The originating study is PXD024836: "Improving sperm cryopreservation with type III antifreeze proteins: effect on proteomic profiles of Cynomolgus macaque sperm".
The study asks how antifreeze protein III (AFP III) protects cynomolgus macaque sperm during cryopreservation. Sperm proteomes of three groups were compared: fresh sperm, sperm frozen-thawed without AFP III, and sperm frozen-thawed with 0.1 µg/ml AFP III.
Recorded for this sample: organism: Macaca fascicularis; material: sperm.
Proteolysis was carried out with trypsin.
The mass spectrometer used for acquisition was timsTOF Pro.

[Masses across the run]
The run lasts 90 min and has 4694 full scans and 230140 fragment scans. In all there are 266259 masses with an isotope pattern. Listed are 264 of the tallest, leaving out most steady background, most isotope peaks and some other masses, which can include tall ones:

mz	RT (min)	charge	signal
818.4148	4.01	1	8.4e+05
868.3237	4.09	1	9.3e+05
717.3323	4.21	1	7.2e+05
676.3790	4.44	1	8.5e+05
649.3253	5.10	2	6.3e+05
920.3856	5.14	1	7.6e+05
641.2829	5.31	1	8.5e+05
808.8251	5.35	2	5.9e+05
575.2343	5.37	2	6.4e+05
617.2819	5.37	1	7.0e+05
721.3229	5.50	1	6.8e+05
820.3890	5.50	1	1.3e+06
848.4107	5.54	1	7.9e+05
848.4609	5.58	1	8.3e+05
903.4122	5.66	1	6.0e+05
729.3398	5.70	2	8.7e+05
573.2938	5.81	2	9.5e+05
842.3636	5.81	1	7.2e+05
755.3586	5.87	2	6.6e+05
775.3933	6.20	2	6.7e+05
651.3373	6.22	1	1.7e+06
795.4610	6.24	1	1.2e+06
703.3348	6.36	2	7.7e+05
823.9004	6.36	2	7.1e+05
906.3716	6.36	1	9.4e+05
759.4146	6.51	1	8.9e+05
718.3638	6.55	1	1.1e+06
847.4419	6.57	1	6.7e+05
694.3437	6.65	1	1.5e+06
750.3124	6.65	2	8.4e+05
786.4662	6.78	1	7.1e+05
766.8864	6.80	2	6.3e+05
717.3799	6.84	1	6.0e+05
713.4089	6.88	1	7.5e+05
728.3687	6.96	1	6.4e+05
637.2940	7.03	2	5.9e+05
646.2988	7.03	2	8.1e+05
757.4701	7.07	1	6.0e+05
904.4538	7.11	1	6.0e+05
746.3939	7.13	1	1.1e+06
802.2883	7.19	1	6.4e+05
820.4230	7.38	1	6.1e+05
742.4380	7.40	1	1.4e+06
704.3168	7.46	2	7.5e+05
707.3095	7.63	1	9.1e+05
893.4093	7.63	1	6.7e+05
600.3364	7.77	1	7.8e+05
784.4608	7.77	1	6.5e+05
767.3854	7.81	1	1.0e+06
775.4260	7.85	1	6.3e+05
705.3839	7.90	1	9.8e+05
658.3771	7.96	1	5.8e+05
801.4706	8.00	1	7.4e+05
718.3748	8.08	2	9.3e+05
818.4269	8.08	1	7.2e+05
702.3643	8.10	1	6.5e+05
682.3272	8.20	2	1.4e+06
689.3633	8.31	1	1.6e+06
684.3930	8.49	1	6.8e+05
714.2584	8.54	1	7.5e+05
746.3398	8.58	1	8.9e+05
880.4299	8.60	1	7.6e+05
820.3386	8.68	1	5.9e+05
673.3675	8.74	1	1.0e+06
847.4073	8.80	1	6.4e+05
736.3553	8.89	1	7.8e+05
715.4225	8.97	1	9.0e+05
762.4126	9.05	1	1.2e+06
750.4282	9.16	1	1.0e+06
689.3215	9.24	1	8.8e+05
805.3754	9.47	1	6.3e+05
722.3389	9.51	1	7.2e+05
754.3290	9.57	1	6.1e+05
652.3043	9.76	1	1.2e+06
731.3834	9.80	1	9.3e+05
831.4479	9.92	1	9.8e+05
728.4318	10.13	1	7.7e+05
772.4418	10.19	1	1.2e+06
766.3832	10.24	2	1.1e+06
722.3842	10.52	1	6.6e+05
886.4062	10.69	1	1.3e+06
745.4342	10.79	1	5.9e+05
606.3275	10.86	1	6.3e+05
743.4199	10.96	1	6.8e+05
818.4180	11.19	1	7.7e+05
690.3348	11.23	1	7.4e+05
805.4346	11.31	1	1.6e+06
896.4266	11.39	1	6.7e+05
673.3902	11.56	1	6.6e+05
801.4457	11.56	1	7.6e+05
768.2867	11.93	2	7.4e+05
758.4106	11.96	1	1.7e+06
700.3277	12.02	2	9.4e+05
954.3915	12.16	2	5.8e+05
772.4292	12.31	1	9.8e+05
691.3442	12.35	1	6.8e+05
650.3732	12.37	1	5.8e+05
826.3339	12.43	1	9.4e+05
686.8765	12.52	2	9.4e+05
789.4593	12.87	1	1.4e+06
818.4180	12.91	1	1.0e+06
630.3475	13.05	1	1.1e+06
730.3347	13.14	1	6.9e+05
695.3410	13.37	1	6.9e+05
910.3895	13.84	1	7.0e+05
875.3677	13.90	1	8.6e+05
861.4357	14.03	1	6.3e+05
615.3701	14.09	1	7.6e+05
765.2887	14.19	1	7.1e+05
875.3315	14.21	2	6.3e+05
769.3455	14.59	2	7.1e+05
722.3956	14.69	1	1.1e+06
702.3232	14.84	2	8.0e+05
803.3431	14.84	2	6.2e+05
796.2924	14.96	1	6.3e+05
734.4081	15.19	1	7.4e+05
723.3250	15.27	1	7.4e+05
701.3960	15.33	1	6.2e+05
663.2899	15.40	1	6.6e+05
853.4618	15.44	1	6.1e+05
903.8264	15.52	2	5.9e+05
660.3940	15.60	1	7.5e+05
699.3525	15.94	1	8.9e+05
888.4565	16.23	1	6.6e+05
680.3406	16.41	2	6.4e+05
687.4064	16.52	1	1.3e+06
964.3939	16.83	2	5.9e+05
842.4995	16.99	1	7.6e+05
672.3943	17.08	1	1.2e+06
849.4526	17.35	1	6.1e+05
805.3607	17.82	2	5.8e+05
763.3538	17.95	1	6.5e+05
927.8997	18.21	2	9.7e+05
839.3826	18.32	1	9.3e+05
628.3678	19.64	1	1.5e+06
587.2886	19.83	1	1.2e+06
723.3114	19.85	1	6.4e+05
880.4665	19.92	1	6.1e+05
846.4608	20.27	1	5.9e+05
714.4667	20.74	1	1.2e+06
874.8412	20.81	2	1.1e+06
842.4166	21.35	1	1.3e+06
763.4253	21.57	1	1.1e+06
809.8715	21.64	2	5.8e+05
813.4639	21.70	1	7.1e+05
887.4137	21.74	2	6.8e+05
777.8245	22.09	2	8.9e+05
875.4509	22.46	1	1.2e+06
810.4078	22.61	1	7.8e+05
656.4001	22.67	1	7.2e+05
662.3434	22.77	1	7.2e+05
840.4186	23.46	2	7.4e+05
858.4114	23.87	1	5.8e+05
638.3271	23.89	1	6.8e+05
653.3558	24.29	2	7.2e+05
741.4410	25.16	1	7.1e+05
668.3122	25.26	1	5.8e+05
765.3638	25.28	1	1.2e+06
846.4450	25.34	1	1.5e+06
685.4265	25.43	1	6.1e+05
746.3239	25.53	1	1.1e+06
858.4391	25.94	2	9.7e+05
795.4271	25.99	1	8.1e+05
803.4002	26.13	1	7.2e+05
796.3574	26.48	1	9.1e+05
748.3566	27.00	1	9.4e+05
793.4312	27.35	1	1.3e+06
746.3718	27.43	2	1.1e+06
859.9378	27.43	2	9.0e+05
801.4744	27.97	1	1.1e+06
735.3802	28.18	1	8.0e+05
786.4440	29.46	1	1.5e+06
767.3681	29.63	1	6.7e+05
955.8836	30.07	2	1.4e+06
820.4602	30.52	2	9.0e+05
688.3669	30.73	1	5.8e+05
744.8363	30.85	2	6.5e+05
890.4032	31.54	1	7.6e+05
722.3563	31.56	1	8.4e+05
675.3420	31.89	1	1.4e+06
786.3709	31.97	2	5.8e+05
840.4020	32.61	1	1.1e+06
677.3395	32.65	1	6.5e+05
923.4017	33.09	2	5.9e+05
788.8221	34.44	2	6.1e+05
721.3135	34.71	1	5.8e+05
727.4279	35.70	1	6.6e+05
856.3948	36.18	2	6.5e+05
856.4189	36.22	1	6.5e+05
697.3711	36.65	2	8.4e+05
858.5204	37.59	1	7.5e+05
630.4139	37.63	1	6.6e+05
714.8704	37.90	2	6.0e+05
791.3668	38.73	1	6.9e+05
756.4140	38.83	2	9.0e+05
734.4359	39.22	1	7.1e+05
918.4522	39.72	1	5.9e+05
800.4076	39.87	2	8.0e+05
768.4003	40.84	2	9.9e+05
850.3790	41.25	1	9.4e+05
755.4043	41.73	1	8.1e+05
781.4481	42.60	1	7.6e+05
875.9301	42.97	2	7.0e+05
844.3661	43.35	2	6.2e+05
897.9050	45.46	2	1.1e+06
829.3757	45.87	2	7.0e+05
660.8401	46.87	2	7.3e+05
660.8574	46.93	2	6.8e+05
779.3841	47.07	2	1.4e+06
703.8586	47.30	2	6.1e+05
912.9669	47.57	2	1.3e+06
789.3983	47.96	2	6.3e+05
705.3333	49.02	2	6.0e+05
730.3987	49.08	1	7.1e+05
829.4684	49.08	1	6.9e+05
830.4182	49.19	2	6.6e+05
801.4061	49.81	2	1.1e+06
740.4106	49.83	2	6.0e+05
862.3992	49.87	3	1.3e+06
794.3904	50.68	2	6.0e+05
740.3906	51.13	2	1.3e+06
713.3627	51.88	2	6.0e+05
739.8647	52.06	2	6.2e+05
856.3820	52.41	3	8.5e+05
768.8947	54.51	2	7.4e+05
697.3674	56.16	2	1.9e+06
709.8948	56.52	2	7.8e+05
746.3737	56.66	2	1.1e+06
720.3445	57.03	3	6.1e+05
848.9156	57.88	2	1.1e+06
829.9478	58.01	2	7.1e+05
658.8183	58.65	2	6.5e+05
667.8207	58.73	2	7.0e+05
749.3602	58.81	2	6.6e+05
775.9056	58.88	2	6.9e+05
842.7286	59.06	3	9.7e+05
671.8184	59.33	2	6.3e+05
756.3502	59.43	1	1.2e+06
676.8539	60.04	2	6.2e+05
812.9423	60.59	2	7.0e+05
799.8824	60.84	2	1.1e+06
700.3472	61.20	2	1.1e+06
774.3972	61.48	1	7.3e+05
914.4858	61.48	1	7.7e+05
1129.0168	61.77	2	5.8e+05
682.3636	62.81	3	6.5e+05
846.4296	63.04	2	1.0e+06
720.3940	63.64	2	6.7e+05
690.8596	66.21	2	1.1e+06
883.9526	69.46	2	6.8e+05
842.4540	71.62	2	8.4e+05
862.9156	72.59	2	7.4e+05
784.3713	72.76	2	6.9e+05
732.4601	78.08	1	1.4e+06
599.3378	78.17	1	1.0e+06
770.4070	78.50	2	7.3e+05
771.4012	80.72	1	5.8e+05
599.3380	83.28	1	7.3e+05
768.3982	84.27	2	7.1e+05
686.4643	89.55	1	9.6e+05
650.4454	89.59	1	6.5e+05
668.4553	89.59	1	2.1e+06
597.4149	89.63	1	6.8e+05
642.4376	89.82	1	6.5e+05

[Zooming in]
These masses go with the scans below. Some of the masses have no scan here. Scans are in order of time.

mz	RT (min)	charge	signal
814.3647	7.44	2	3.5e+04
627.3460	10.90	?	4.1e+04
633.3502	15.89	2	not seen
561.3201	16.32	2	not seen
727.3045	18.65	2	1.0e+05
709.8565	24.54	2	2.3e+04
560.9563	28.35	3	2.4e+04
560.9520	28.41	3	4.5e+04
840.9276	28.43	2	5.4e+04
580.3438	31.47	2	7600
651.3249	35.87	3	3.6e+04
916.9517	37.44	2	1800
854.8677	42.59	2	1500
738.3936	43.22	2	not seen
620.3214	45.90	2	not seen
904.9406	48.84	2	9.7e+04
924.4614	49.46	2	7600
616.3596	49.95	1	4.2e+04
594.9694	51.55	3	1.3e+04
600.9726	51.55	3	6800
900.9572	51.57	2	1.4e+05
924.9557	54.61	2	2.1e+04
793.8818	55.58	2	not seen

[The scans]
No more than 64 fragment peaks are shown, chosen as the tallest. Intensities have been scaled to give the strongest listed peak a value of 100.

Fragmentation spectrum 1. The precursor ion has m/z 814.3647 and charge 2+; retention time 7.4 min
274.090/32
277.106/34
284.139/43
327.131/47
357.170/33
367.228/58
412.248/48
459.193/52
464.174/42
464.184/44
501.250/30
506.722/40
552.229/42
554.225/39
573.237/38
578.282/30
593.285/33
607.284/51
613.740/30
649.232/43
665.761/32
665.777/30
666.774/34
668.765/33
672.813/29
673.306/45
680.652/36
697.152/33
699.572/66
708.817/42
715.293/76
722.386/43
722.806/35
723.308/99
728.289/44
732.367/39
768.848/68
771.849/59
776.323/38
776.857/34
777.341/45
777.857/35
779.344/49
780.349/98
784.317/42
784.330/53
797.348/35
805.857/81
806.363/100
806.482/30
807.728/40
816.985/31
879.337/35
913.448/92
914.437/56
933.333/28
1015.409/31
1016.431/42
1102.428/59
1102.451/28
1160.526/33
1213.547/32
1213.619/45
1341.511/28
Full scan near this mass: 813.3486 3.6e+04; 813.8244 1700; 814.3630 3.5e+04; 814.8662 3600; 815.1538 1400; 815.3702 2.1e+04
Ranked matches: {"ALLNNSHYYHMAHG": "firm"}
Fragment annotation:
m/z 284.139: y3+
m/z 412.248: b4+
m/z 552.229: y5+
m/z 607.284: b10++
m/z 665.777: y11++
m/z 672.813: b11++
m/z 715.293: y6+
m/z 732.367: b7-H2O+
m/z 776.857: b13++
m/z 805.857: parent-NH3++
m/z 806.363: parent-NH3++ isotope
m/z 913.448: b8+
m/z 1015.409: y8+
m/z 1102.451: y9+
m/z 1213.547: b10+

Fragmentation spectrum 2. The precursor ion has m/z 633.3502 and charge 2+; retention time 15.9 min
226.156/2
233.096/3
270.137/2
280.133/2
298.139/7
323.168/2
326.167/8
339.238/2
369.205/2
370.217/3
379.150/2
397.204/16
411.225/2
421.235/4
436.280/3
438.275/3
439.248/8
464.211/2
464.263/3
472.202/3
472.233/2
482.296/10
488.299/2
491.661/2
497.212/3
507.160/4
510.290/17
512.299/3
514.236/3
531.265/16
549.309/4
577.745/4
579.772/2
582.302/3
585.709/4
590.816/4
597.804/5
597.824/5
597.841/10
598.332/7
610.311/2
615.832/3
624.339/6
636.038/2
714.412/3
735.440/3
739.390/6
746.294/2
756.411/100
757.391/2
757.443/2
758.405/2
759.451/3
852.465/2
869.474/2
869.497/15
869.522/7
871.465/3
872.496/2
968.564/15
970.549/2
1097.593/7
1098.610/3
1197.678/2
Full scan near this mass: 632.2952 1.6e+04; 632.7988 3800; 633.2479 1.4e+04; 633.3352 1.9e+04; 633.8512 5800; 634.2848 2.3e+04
Ranked matches: {"APEVLPKPQMR": "firm"}
Fragment annotation:
m/z 280.133: b3-H2O+
m/z 298.139: b3+
m/z 326.167: PEV internal
m/z 339.238: LPK internal
m/z 397.204: b4+
m/z 482.296: a5+
m/z 510.290: b5+
m/z 514.236: y4-NH3+
m/z 531.265: y4+
m/z 549.309: y9++
m/z 582.302: PKPQM internal
m/z 597.841: y10++
m/z 624.339: parent-H2O++
m/z 735.440: b7+
m/z 739.390: y6-NH3+
m/z 756.411: y6+
m/z 852.465: y7-NH3+
m/z 869.497: y7+
m/z 968.564: y8+
m/z 1097.593: y9+

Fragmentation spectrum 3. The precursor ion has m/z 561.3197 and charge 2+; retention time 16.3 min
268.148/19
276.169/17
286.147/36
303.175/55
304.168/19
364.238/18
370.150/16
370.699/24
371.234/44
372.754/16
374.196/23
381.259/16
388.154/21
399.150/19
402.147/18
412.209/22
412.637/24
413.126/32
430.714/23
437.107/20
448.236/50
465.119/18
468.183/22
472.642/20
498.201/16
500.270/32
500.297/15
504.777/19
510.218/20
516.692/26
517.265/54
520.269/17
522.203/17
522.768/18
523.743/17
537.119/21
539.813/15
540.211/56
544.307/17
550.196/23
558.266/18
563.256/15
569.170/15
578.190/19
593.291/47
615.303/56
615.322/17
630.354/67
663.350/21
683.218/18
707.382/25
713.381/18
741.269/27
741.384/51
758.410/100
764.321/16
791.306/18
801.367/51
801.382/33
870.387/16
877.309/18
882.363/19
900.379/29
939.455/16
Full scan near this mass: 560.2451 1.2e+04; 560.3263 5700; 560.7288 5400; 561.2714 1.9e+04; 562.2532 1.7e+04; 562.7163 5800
Ranked matches: {"ILHQLVDQR": "firm"}
Fragment annotation:
m/z 286.147: y2-NH3+
m/z 303.175: y2+
m/z 370.699: y6-H2O++
m/z 448.236: y7++
m/z 504.777: y8++
m/z 517.265: y4+
m/z 630.354: y5+
m/z 741.384: y6-NH3+
m/z 758.410: y6+

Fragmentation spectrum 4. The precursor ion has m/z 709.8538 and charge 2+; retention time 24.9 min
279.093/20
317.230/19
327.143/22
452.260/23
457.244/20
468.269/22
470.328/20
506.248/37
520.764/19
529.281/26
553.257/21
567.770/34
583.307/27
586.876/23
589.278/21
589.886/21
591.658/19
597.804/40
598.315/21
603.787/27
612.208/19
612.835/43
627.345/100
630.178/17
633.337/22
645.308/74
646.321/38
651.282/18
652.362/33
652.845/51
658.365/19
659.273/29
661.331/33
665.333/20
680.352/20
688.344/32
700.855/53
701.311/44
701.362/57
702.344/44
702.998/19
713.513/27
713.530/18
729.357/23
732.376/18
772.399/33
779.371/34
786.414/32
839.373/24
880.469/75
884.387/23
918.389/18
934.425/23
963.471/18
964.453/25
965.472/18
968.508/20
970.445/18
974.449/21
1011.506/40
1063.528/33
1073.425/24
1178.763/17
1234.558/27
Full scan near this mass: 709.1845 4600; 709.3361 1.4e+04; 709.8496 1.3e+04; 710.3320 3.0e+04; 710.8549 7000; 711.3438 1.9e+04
Ranked matches: {"LQNVGQNHAYFK": "tentative"}
Fragment annotation:
m/z 457.244: y3+
m/z 589.278: y10++
m/z 665.333: y5+
m/z 700.855: parent-H2O++
m/z 701.362: parent-NH3++
m/z 779.371: y6+
m/z 964.453: y8+
m/z 1063.528: y9+

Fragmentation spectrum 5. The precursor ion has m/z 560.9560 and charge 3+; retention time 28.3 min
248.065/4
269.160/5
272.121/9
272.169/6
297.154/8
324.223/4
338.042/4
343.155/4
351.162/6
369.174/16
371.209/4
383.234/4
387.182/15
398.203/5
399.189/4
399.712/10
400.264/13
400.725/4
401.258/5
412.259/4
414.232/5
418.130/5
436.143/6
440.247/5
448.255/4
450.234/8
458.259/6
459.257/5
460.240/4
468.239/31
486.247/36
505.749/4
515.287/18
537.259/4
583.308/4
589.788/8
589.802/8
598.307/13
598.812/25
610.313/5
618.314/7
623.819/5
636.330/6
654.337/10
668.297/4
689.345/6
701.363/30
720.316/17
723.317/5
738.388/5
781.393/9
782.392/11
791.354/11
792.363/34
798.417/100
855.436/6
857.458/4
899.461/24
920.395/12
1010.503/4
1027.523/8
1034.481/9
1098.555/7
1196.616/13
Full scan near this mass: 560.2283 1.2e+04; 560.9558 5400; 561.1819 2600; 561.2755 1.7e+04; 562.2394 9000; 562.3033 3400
Ranked matches: {"PSTTVPAQTPWDKPR": "firm"}
Fragment annotation:
m/z 272.169: y2+
m/z 297.154: PAQ internal
m/z 369.174: b4-H2O+
m/z 383.234: y3-NH3+
m/z 387.182: b4+
m/z 399.712: y6++
m/z 400.264: y3+
m/z 450.234: y7++
m/z 468.239: b5-H2O+
m/z 486.247: b5+
m/z 505.749: y8-NH3++
m/z 515.287: y4+
m/z 589.788: y10-NH3++
m/z 598.307: y10++
m/z 636.330: b7-H2O+
m/z 654.337: b7+
m/z 701.363: y5+
m/z 781.393: y6-NH3+
m/z 782.392: b8+
m/z 798.417: y6+
m/z 899.461: y7+
m/z 1010.503: y8-NH3+
m/z 1027.523: y8+
m/z 1098.555: y9+

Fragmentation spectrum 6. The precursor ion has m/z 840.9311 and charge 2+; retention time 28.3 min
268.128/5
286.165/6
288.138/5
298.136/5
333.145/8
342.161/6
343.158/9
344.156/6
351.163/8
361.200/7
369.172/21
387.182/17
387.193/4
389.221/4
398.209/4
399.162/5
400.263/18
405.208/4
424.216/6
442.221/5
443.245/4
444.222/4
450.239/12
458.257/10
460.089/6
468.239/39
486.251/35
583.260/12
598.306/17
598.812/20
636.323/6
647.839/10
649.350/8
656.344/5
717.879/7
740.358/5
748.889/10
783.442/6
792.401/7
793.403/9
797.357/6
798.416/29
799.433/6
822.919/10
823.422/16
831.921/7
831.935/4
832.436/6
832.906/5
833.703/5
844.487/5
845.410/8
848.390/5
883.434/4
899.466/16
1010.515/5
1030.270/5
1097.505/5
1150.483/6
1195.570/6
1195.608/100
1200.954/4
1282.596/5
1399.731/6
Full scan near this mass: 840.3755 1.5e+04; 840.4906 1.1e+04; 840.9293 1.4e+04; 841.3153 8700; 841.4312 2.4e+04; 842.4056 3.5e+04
Same neutral mass as scan 5, at another charge and at about the same time. Shared peaks include that scan's b4+, b5+, y3+, y6+, y7+, y7++ and y10++.
Ranked matches: {"PSTTVPAQTPWDKPR": "firm"}
Fragment annotation:
m/z 268.128: b3-H2O+
m/z 369.172: b4-H2O+
m/z 387.182: b4+
m/z 399.162: PWD internal
m/z 400.263: y3+
m/z 450.239: y7++
m/z 458.257: a5+
m/z 468.239: b5-H2O+
m/z 486.251: b5+
m/z 598.306: y10++
m/z 598.812: y10++ isotope
m/z 636.323: b7-H2O+
m/z 647.839: y11++
m/z 748.889: y13++
m/z 792.401: y14++
m/z 798.416: y6+
m/z 831.935: parent-H2O++
m/z 832.436: parent-H2O++ isotope
m/z 883.434: b9+
m/z 899.466: y7+
m/z 1195.608: y10+

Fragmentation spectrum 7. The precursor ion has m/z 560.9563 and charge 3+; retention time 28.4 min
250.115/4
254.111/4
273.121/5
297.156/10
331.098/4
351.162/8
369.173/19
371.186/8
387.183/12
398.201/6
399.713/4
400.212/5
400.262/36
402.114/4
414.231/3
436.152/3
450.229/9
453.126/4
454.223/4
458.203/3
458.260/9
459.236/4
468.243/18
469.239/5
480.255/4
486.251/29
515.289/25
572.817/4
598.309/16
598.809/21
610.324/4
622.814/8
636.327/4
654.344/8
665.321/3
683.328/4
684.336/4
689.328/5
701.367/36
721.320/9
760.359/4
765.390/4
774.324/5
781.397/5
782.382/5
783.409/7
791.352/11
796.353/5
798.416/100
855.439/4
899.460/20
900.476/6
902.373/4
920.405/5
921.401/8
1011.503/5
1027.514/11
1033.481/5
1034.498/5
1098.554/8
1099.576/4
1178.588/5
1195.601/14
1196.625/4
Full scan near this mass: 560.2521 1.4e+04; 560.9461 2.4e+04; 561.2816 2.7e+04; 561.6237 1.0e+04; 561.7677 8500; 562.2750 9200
The same neutral mass as scan 6, at another charge and at about the same time. Recurring here: that scan's b4+, b5+, y3+, y6+, y7+, y10+ and y10++.
Ranked matches: {"PSTTVPAQTPWDKPR": "firm"}
Fragment annotation:
m/z 369.173: b4-H2O+
m/z 387.183: b4+
m/z 398.201: PAQT internal
m/z 399.713: y6++
m/z 400.262: y3+
m/z 468.243: b5-H2O+
m/z 486.251: b5+
m/z 515.289: y4+
m/z 598.309: y10++
m/z 598.809: y10++ isotope
m/z 636.327: b7-H2O+
m/z 654.344: b7+
m/z 684.336: y5-NH3+
m/z 701.367: y5+
m/z 781.397: y6-NH3+
m/z 783.409: y14-H2O++
m/z 798.416: y6+
m/z 899.460: y7+
m/z 1027.514: y8+
m/z 1098.554: y9+
m/z 1178.588: y10-NH3+
m/z 1195.601: y10+

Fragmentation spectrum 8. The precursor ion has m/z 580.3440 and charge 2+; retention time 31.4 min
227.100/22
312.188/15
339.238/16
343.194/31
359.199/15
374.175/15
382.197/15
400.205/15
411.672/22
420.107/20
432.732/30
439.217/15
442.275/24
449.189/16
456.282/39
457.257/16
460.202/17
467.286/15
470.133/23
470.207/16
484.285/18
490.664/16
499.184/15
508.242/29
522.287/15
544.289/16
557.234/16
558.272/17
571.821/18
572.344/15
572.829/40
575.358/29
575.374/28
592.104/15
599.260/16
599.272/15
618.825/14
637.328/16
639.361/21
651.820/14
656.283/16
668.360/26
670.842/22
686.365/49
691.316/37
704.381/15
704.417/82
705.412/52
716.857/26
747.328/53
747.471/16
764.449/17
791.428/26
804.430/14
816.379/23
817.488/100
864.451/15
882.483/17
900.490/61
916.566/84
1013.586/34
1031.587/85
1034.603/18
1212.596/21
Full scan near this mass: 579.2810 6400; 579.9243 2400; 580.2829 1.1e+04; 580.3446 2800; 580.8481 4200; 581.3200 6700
Ranked matches: {"KDVLETLTIK": "firm"}
Fragment annotation:
m/z 227.100: b2-NH3+
m/z 343.194: b3+
m/z 456.282: b4+
m/z 571.821: parent-NH3++
m/z 575.374: y5+
m/z 668.360: b6-H2O+
m/z 686.365: b6+
m/z 704.417: y6+
m/z 817.488: y7+
m/z 882.483: b8-H2O+
m/z 900.490: b8+
m/z 916.566: y8+
m/z 1013.586: b9+
m/z 1031.587: y9+

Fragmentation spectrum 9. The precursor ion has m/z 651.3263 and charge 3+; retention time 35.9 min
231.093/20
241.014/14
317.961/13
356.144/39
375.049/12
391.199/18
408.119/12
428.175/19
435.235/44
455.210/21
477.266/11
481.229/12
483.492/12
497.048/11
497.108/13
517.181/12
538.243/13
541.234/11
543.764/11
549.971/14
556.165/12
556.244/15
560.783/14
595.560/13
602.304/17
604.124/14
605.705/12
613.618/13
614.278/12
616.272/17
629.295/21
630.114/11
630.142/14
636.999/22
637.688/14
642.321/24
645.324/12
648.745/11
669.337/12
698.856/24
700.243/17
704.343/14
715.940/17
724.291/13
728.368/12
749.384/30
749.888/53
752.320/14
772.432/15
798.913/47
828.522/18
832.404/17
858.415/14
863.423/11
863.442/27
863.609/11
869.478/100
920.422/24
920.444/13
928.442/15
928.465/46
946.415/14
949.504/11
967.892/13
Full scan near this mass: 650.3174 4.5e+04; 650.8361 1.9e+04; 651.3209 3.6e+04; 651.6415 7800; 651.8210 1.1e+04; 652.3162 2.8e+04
Ranked matches: {"PEEVTIYNHPGVQAELR": "firm"}
Fragment annotation:
m/z 356.144: b3+
m/z 435.235: y8++
m/z 455.210: b4+
m/z 477.266: VTIY internal
m/z 538.243: b5-H2O+
m/z 560.783: y10++
m/z 642.321: y11++
m/z 645.324: parent-H2O+++
m/z 669.337: b6+
m/z 698.856: y12++
m/z 749.384: y13++
m/z 749.888: y13++ isotope
m/z 772.432: y7+
m/z 798.913: y14++
m/z 832.404: b7+
m/z 863.442: y15++
m/z 869.478: y8+
m/z 928.442: b8-H2O+

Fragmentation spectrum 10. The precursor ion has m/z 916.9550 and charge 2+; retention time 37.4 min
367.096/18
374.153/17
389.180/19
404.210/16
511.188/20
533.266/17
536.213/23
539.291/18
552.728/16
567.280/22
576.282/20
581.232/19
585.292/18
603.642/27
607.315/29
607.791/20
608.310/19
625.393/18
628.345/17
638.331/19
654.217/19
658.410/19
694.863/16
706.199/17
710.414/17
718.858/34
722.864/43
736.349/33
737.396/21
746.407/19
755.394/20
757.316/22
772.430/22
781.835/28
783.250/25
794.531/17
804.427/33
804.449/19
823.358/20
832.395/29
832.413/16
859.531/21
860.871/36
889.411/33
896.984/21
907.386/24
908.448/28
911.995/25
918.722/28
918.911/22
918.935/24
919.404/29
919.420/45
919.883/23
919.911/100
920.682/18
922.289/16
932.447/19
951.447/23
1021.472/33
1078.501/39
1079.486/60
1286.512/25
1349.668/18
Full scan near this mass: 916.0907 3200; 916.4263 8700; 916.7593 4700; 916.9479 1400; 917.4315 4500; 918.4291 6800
Ranked matches: {"AVW(+31.99)GPLVGAVDQGTSSTR": "tentative"}
Fragment annotation:
m/z 389.180: b3+
m/z 533.266: y5-H2O+
m/z 608.310: y6+
m/z 638.331: b6-H2O+
m/z 722.864: y15++
m/z 736.349: y7+
m/z 737.396: b7-H2O+
m/z 755.394: b7+
m/z 908.448: parent-NH3++
m/z 932.447: y9-H2O+
m/z 1021.472: y10+
m/z 1078.501: y11+

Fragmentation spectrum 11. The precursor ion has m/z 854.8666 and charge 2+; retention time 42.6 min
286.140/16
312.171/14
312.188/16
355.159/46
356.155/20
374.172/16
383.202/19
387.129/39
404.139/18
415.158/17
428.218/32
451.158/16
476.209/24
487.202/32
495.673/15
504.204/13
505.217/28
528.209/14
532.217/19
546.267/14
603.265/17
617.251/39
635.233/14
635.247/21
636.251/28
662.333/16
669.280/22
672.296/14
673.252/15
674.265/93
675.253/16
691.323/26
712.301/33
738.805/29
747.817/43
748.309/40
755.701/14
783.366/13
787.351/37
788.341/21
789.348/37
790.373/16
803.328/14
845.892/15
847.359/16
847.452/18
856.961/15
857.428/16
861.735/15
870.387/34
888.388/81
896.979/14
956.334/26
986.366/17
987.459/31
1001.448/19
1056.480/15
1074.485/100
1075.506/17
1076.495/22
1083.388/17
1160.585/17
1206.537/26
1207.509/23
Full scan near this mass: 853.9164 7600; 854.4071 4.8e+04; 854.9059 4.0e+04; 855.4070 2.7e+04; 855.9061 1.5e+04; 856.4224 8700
Ranked matches: {"DVASMMSVTLSC(+57.02)DHR": "firm"}
Fragment annotation:
m/z 286.140: b3+
m/z 312.171: y2+
m/z 355.159: b4-H2O+
m/z 476.209: a5+
m/z 504.204: b5+
m/z 603.265: y10++
m/z 635.247: b6+
m/z 674.265: y5+
m/z 712.301: y12++
m/z 738.805: y13-H2O++
m/z 747.817: y13++
m/z 787.351: y6+
m/z 788.341: y14-H2O++
m/z 803.328: b8-H2O+
m/z 870.387: y7-H2O+
m/z 888.388: y7+
m/z 987.459: y8+
m/z 1056.480: y9-H2O+
m/z 1074.485: y9+

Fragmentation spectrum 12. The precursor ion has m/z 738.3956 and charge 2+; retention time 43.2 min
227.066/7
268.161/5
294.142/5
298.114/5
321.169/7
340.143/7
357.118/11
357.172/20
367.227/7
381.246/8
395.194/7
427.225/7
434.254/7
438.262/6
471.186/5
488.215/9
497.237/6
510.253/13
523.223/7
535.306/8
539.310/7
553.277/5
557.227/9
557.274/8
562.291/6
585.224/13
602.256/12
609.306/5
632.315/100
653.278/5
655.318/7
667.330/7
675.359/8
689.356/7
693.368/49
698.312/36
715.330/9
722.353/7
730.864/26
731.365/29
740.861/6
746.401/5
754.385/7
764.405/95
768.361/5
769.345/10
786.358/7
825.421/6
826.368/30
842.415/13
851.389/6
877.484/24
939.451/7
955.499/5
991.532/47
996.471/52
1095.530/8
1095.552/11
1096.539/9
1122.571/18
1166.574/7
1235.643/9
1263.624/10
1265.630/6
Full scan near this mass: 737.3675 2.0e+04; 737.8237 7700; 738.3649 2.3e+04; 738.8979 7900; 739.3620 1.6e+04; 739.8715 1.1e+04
Ranked matches: {"VLPAVGIGC(+57.02)VAYEK": "firm"}
Fragment annotation:
m/z 268.161: PAV internal
m/z 381.246: b4+
m/z 510.253: y4+
m/z 632.315: y12++
m/z 769.345: y6+
m/z 826.368: y7+
m/z 939.451: y8+
m/z 996.471: y9+
m/z 1095.530: y10+
m/z 1096.539: y10+ isotope
m/z 1166.574: y11+
m/z 1263.624: y12+

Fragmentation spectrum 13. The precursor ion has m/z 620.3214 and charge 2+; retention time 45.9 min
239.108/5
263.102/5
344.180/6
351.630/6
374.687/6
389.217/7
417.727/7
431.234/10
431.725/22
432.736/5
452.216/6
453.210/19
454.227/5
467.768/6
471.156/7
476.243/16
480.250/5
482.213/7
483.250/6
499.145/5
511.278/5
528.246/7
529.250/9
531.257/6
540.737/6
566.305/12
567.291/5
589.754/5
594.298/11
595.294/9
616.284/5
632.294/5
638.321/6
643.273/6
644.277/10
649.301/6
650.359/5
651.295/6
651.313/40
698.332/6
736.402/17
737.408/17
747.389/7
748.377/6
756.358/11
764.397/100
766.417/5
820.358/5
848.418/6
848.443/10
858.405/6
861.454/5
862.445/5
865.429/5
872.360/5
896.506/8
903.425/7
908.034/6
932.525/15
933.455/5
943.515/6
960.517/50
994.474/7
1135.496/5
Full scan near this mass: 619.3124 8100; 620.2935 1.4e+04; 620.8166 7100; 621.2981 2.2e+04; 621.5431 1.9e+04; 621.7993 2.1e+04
Ranked matches: {"GGQTHLGLPVFN": "firm"}
Fragment annotation:
m/z 263.102: y2-NH3+
m/z 431.234: b9++
m/z 476.243: y4+
m/z 480.250: QTHL internal
m/z 566.305: a6+
m/z 594.298: b6+
m/z 651.313: b7+
m/z 736.402: a8+
m/z 747.389: b8-NH3+
m/z 764.397: b8+
m/z 861.454: b9+
m/z 896.506: y8+
m/z 932.525: a10+
m/z 943.515: b10-NH3+
m/z 960.517: b10+

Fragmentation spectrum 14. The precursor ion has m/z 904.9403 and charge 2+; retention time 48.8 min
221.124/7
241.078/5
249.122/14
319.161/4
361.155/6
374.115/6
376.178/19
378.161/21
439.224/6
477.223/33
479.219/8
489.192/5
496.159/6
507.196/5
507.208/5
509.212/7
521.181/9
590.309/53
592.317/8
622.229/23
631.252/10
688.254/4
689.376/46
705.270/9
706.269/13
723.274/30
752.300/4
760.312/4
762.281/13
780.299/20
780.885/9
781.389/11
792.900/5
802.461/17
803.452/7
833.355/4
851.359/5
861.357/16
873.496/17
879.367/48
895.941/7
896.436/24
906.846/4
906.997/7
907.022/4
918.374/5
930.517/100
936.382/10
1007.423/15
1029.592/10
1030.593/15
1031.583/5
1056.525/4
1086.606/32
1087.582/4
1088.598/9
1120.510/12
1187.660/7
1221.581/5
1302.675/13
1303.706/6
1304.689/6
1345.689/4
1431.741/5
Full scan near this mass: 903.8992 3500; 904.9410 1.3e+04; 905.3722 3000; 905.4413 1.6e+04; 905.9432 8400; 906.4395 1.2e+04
Ranked matches: {"TFEEDTGVGAIVLTGGDK": "firm"}
Fragment annotation:
m/z 221.124: a2+
m/z 249.122: b2+
m/z 319.161: y3+
m/z 374.115: EED internal
m/z 376.178: y4+
m/z 378.161: b3+
m/z 477.223: y5+
m/z 489.192: b4-H2O+
m/z 507.208: b4+
m/z 521.181: FEED internal
m/z 590.309: y6+
m/z 622.229: b5+
m/z 689.376: y7+
m/z 705.270: b6-H2O+
m/z 723.274: b6+
m/z 752.300: a7+
m/z 762.281: b7-H2O+
m/z 780.299: b7+
m/z 780.885: y16++
m/z 781.389: y16++ isotope
m/z 802.461: y8+
m/z 861.357: b8-H2O+
m/z 873.496: y9+
m/z 879.367: b8+
m/z 895.941: parent-H2O++
m/z 896.436: parent-NH3++
m/z 918.374: b9-H2O+
m/z 930.517: y10+
m/z 936.382: b9+
m/z 1007.423: b10+
m/z 1029.592: y11+
m/z 1086.606: y12+
m/z 1120.510: b11+
m/z 1187.660: y13+
m/z 1302.675: y14+

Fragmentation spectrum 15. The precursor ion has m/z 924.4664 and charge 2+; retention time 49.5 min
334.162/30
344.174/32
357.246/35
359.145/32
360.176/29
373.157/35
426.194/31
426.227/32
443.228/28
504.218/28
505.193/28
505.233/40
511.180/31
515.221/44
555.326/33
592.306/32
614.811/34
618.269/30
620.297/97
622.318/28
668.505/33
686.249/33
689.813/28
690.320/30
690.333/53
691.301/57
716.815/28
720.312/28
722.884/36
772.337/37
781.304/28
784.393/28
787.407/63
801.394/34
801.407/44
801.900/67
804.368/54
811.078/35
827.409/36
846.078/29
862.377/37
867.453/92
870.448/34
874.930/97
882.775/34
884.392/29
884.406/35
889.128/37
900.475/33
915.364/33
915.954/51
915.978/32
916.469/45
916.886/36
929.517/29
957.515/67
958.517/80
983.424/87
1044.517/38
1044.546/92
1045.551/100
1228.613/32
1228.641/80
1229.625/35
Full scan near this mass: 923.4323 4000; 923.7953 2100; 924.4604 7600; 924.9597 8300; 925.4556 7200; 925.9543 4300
Ranked matches: {"VFSNGADLSGITEEAPLK": "good"}
Fragment annotation:
m/z 357.246: y3+
m/z 505.233: b5+
m/z 691.301: b7+
m/z 787.407: y7+
m/z 801.407: y16++
m/z 804.368: b8+
m/z 874.930: y17++
m/z 915.954: parent-NH3++
m/z 957.515: y9+
m/z 958.517: y9+ isotope
m/z 1044.546: y10+
m/z 1045.551: y10+ isotope

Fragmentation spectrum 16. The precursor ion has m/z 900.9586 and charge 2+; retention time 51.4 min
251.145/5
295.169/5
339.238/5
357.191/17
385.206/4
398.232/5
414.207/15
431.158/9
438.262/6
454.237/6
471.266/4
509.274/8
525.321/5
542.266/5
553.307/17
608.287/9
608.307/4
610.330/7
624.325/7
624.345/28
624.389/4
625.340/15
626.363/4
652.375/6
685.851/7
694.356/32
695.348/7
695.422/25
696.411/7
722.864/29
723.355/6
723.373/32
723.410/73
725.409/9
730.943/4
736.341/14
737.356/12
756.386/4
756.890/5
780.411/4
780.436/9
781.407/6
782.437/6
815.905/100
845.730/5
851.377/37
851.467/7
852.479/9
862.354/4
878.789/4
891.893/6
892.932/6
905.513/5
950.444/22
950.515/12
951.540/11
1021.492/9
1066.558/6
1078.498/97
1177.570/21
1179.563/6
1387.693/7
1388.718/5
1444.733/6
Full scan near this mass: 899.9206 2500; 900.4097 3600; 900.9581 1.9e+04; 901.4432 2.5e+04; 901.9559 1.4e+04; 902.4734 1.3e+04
Ranked matches: {"AVWGPLVGAVDQGTSSTR": "firm"}
Fragment annotation:
m/z 357.191: b3+
m/z 414.207: b4+
m/z 608.287: y6+
m/z 624.345: b6+
m/z 685.851: y14-NH3++
m/z 694.356: y14++
m/z 695.422: a7+
m/z 722.864: y15++
m/z 723.373: y15++ isotope
m/z 723.410: b7+
m/z 736.341: y7+
m/z 780.436: b8+
m/z 815.905: y16++
m/z 851.377: y8+
m/z 851.467: b9+
m/z 950.444: y9+
m/z 1021.492: y10+
m/z 1078.498: y11+
m/z 1177.570: y12+
m/z 1387.693: y14+
m/z 1444.733: y15+

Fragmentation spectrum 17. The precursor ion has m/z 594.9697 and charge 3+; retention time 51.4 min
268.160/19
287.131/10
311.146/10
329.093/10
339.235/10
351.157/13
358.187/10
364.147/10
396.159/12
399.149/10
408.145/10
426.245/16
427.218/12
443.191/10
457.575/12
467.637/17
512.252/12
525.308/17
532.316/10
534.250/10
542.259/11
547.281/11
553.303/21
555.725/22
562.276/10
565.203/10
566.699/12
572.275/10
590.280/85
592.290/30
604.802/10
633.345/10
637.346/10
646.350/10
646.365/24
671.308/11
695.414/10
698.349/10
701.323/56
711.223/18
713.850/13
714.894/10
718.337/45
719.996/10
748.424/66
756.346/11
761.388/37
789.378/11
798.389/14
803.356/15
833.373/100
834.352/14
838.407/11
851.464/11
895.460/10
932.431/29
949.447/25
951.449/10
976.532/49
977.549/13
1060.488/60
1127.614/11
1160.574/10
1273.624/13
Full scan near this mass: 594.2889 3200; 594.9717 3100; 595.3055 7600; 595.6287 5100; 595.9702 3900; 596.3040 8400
Ranked matches: {"AVWGPLVGAVDQGTSST(-18.01)R": "speculative", "AVWGPLVGAVDQGT(-18.01)SSTR": "speculative", "AVWGPLVGAVDQGTS(-18.01)STR": "speculative", "AVWGPLVGAVDQGTSS(-18.01)TR": "speculative"}
Positional isomers that this scan does not fully resolve.
Fragment annotation (best match):
m/z 268.160: GPL internal
m/z 287.131: y6-NH3++
m/z 351.157: y7-NH3++
m/z 572.275: y6-H2O+
m/z 590.280: y6+
m/z 718.337: y7+
m/z 798.389: y16-NH3++
m/z 851.464: b9+
m/z 932.431: y9+
m/z 1060.488: y11+

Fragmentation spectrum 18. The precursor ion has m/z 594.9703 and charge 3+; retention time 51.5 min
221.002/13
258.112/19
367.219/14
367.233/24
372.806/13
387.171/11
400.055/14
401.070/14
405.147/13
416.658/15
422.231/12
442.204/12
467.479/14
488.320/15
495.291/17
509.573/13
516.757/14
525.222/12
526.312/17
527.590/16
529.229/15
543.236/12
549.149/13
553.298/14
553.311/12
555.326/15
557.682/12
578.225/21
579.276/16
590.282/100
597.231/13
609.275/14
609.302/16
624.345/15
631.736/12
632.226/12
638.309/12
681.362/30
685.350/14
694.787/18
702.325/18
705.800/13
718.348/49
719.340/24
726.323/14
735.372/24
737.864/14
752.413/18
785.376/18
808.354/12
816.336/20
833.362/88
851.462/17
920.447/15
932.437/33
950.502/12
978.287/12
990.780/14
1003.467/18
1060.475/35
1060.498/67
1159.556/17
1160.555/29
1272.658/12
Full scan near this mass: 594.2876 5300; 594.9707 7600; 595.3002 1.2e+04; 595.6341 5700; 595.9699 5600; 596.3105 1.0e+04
Ranked matches: {"AVWGPLVGAVDQGTSST(-18.01)R": "speculative", "AVWGPLVGAVDQGT(-18.01)SSTR": "speculative", "AVWGPLVGAVDQGTSS(-18.01)TR": "speculative", "AVWGPLVGAVDQGTS(-18.01)STR": "speculative"}
Positional isomers that this scan does not fully resolve.
Fragment annotation (best match):
m/z 367.233: GPLV internal
m/z 590.282: y6+
m/z 624.345: b6+
m/z 685.350: y14++
m/z 718.348: y7+
m/z 816.336: y8-NH3+
m/z 833.362: y8+
m/z 851.462: b9+
m/z 932.437: y9+
m/z 1003.467: y10+
m/z 1060.498: y11+
m/z 1159.556: y12+
m/z 1272.658: y13+

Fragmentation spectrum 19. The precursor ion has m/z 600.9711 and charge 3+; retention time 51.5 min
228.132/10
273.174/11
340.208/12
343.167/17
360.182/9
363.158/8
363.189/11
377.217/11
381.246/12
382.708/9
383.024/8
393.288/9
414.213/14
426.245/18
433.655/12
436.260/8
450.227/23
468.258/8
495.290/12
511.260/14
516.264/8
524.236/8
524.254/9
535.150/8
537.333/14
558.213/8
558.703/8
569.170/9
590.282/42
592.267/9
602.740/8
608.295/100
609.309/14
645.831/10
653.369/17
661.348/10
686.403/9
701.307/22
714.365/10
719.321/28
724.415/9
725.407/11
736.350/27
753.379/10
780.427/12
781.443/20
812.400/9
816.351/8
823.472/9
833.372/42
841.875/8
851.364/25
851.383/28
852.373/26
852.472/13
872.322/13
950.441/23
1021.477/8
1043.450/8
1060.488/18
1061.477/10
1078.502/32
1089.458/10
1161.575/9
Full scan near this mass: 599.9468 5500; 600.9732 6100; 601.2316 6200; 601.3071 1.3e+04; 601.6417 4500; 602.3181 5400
Same neutral mass as scan 16, in a different charge state and at about the same time. The peaks in common include that scan's b4+, b8+, y6+, y7+, y8+, y9+, y10+ and y11+.
Ranked matches: {"AVWGPLVGAVDQGTSSTR": "firm"}
Fragment annotation:
m/z 228.132: VGA internal
m/z 363.189: y3+
m/z 414.213: b4+
m/z 450.227: y4+
m/z 511.260: b5+
m/z 537.333: PLVGAV internal
m/z 590.282: y6-H2O+
m/z 608.295: y6+
m/z 645.831: y13++
m/z 714.365: y15-NH3++
m/z 719.321: y7-NH3+
m/z 736.350: y7+
m/z 780.427: b8+
m/z 833.372: y8-H2O+
m/z 851.383: y8+
m/z 950.441: y9+
m/z 1021.477: y10+
m/z 1060.488: y11-H2O+
m/z 1061.477: y11-NH3+
m/z 1078.502: y11+

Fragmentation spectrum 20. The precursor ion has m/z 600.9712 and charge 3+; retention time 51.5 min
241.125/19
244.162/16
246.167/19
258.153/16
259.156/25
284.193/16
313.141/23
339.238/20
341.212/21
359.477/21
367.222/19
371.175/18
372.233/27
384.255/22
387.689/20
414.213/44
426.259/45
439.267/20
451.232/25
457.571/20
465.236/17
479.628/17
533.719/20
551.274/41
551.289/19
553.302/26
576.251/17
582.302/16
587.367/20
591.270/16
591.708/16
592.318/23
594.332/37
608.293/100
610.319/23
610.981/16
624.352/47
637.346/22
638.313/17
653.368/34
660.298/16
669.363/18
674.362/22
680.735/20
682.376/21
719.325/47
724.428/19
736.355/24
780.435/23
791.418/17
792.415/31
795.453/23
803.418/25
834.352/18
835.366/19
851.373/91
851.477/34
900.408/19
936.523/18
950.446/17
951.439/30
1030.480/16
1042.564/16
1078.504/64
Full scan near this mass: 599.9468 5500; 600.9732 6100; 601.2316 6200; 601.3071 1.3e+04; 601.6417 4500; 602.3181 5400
Same precursor as scan 19 and at about the same time. The peaks in common include that scan's b4+, b8+, y6+, y7+, y8+, y9+ and y11+.
Ranked matches: {"AVWGPLVGAVDQGTSSTR": "firm"}
Fragment annotation:
m/z 258.153: y2-H2O+
m/z 414.213: b4+
m/z 551.274: y5+
m/z 591.270: y6-NH3+
m/z 608.293: y6+
m/z 624.352: b6+
m/z 719.325: y7-NH3+
m/z 736.355: y7+
m/z 780.435: b8+
m/z 834.352: y8-NH3+
m/z 851.373: y8+
m/z 851.477: b9+
m/z 950.446: y9+
m/z 1078.504: y11+

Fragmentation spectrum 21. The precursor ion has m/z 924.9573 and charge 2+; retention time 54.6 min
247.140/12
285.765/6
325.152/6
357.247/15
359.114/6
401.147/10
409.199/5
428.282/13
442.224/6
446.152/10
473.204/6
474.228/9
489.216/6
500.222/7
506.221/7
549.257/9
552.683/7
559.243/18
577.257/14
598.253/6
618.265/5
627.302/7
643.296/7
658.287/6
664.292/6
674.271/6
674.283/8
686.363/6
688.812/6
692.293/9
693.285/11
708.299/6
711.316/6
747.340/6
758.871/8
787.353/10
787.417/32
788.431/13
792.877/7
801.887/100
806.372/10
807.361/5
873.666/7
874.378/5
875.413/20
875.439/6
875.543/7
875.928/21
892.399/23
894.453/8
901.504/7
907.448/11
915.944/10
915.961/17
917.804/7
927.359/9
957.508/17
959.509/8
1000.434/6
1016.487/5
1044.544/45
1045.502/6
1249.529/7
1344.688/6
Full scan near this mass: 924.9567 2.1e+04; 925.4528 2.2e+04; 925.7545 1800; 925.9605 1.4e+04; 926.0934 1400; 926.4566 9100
Compared with scan 15, this peptide measures about 0.98 Da heavier. The peaks in common include that scan's y3+, y7+, y9+ and y10+. Shifted by that mass, divided by the ion's charge: scan 15's b5+ to 506.221, b7+ to 692.293, y16++ to 801.887, y17++ to 875.439.
Ranked matches: {"VFSN(+0.98)GADLSGITEEAPLK": "good"}
Fragment annotation:
m/z 247.140: b2+
m/z 357.247: y3+
m/z 359.114: N(+0.98)GAD internal
m/z 428.282: y4+
m/z 506.221: b5+
m/z 559.243: b6-H2O+
m/z 577.257: b6+
m/z 664.292: a7+
m/z 674.283: b7-H2O+
m/z 686.363: y6+
m/z 692.293: b7+
m/z 787.353: b8-H2O+
m/z 787.417: y7+
m/z 792.877: y16-H2O++
m/z 801.887: y16++
m/z 874.378: b9-H2O+
m/z 875.439: y17++
m/z 892.399: b9+
m/z 915.961: parent-H2O++
m/z 957.508: y9+
m/z 1044.544: y10+
m/z 1045.502: b11-NH3+

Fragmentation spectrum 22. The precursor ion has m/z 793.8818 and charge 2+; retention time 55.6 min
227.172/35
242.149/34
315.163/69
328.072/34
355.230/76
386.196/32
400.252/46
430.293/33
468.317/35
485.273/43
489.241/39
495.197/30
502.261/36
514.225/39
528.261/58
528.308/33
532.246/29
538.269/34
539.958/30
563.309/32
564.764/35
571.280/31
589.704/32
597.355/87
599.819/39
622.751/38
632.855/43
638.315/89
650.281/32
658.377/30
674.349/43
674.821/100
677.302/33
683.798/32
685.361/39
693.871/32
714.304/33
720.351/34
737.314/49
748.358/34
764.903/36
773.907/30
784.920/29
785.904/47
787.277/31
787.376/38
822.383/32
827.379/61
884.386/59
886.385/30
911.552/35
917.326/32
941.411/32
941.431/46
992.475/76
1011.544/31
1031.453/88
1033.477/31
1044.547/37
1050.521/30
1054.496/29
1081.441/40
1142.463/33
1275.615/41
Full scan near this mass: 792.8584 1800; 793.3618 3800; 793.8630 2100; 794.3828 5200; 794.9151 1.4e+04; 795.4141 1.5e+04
Ranked matches: {"SQVLQFFSSDIC(+57.02)R": "good"}
Fragment annotation:
m/z 315.163: b3+
m/z 650.281: y5+
m/z 685.361: b6-H2O+
m/z 737.314: y6+
m/z 884.386: y7+
m/z 1031.453: y8+

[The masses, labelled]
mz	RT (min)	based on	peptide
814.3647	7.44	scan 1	ALLNNSHYYHMAHG
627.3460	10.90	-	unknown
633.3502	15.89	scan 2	APEVLPKPQMR
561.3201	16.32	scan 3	ILHQLVDQR
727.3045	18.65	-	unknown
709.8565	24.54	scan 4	LQNVGQNHAYFK (uncertain)
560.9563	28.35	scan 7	PSTTVPAQTPWDKPR
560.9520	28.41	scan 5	PSTTVPAQTPWDKPR
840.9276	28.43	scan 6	PSTTVPAQTPWDKPR
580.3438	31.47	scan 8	KDVLETLTIK
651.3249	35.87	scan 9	PEEVTIYNHPGVQAELR
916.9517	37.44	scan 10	AVW(+31.99)GPLVGAVDQGTSSTR (only a guess)
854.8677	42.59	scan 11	DVASMMSVTLSC(+57.02)DHR
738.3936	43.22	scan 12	VLPAVGIGC(+57.02)VAYEK
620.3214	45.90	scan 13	GGQTHLGLPVFN
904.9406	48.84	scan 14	TFEEDTGVGAIVLTGGDK
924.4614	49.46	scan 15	VFSNGADLSGITEEAPLK
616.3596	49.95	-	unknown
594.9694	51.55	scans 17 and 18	AVWGPLVGAVDQGTSST(-18.01)R (site uncertain)
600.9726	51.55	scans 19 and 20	AVWGPLVGAVDQGTSSTR
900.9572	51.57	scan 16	AVWGPLVGAVDQGTSSTR
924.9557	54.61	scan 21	VFSN(+0.98)GADLSGITEEAPLK
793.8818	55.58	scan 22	SQVLQFFSSDIC(+57.02)R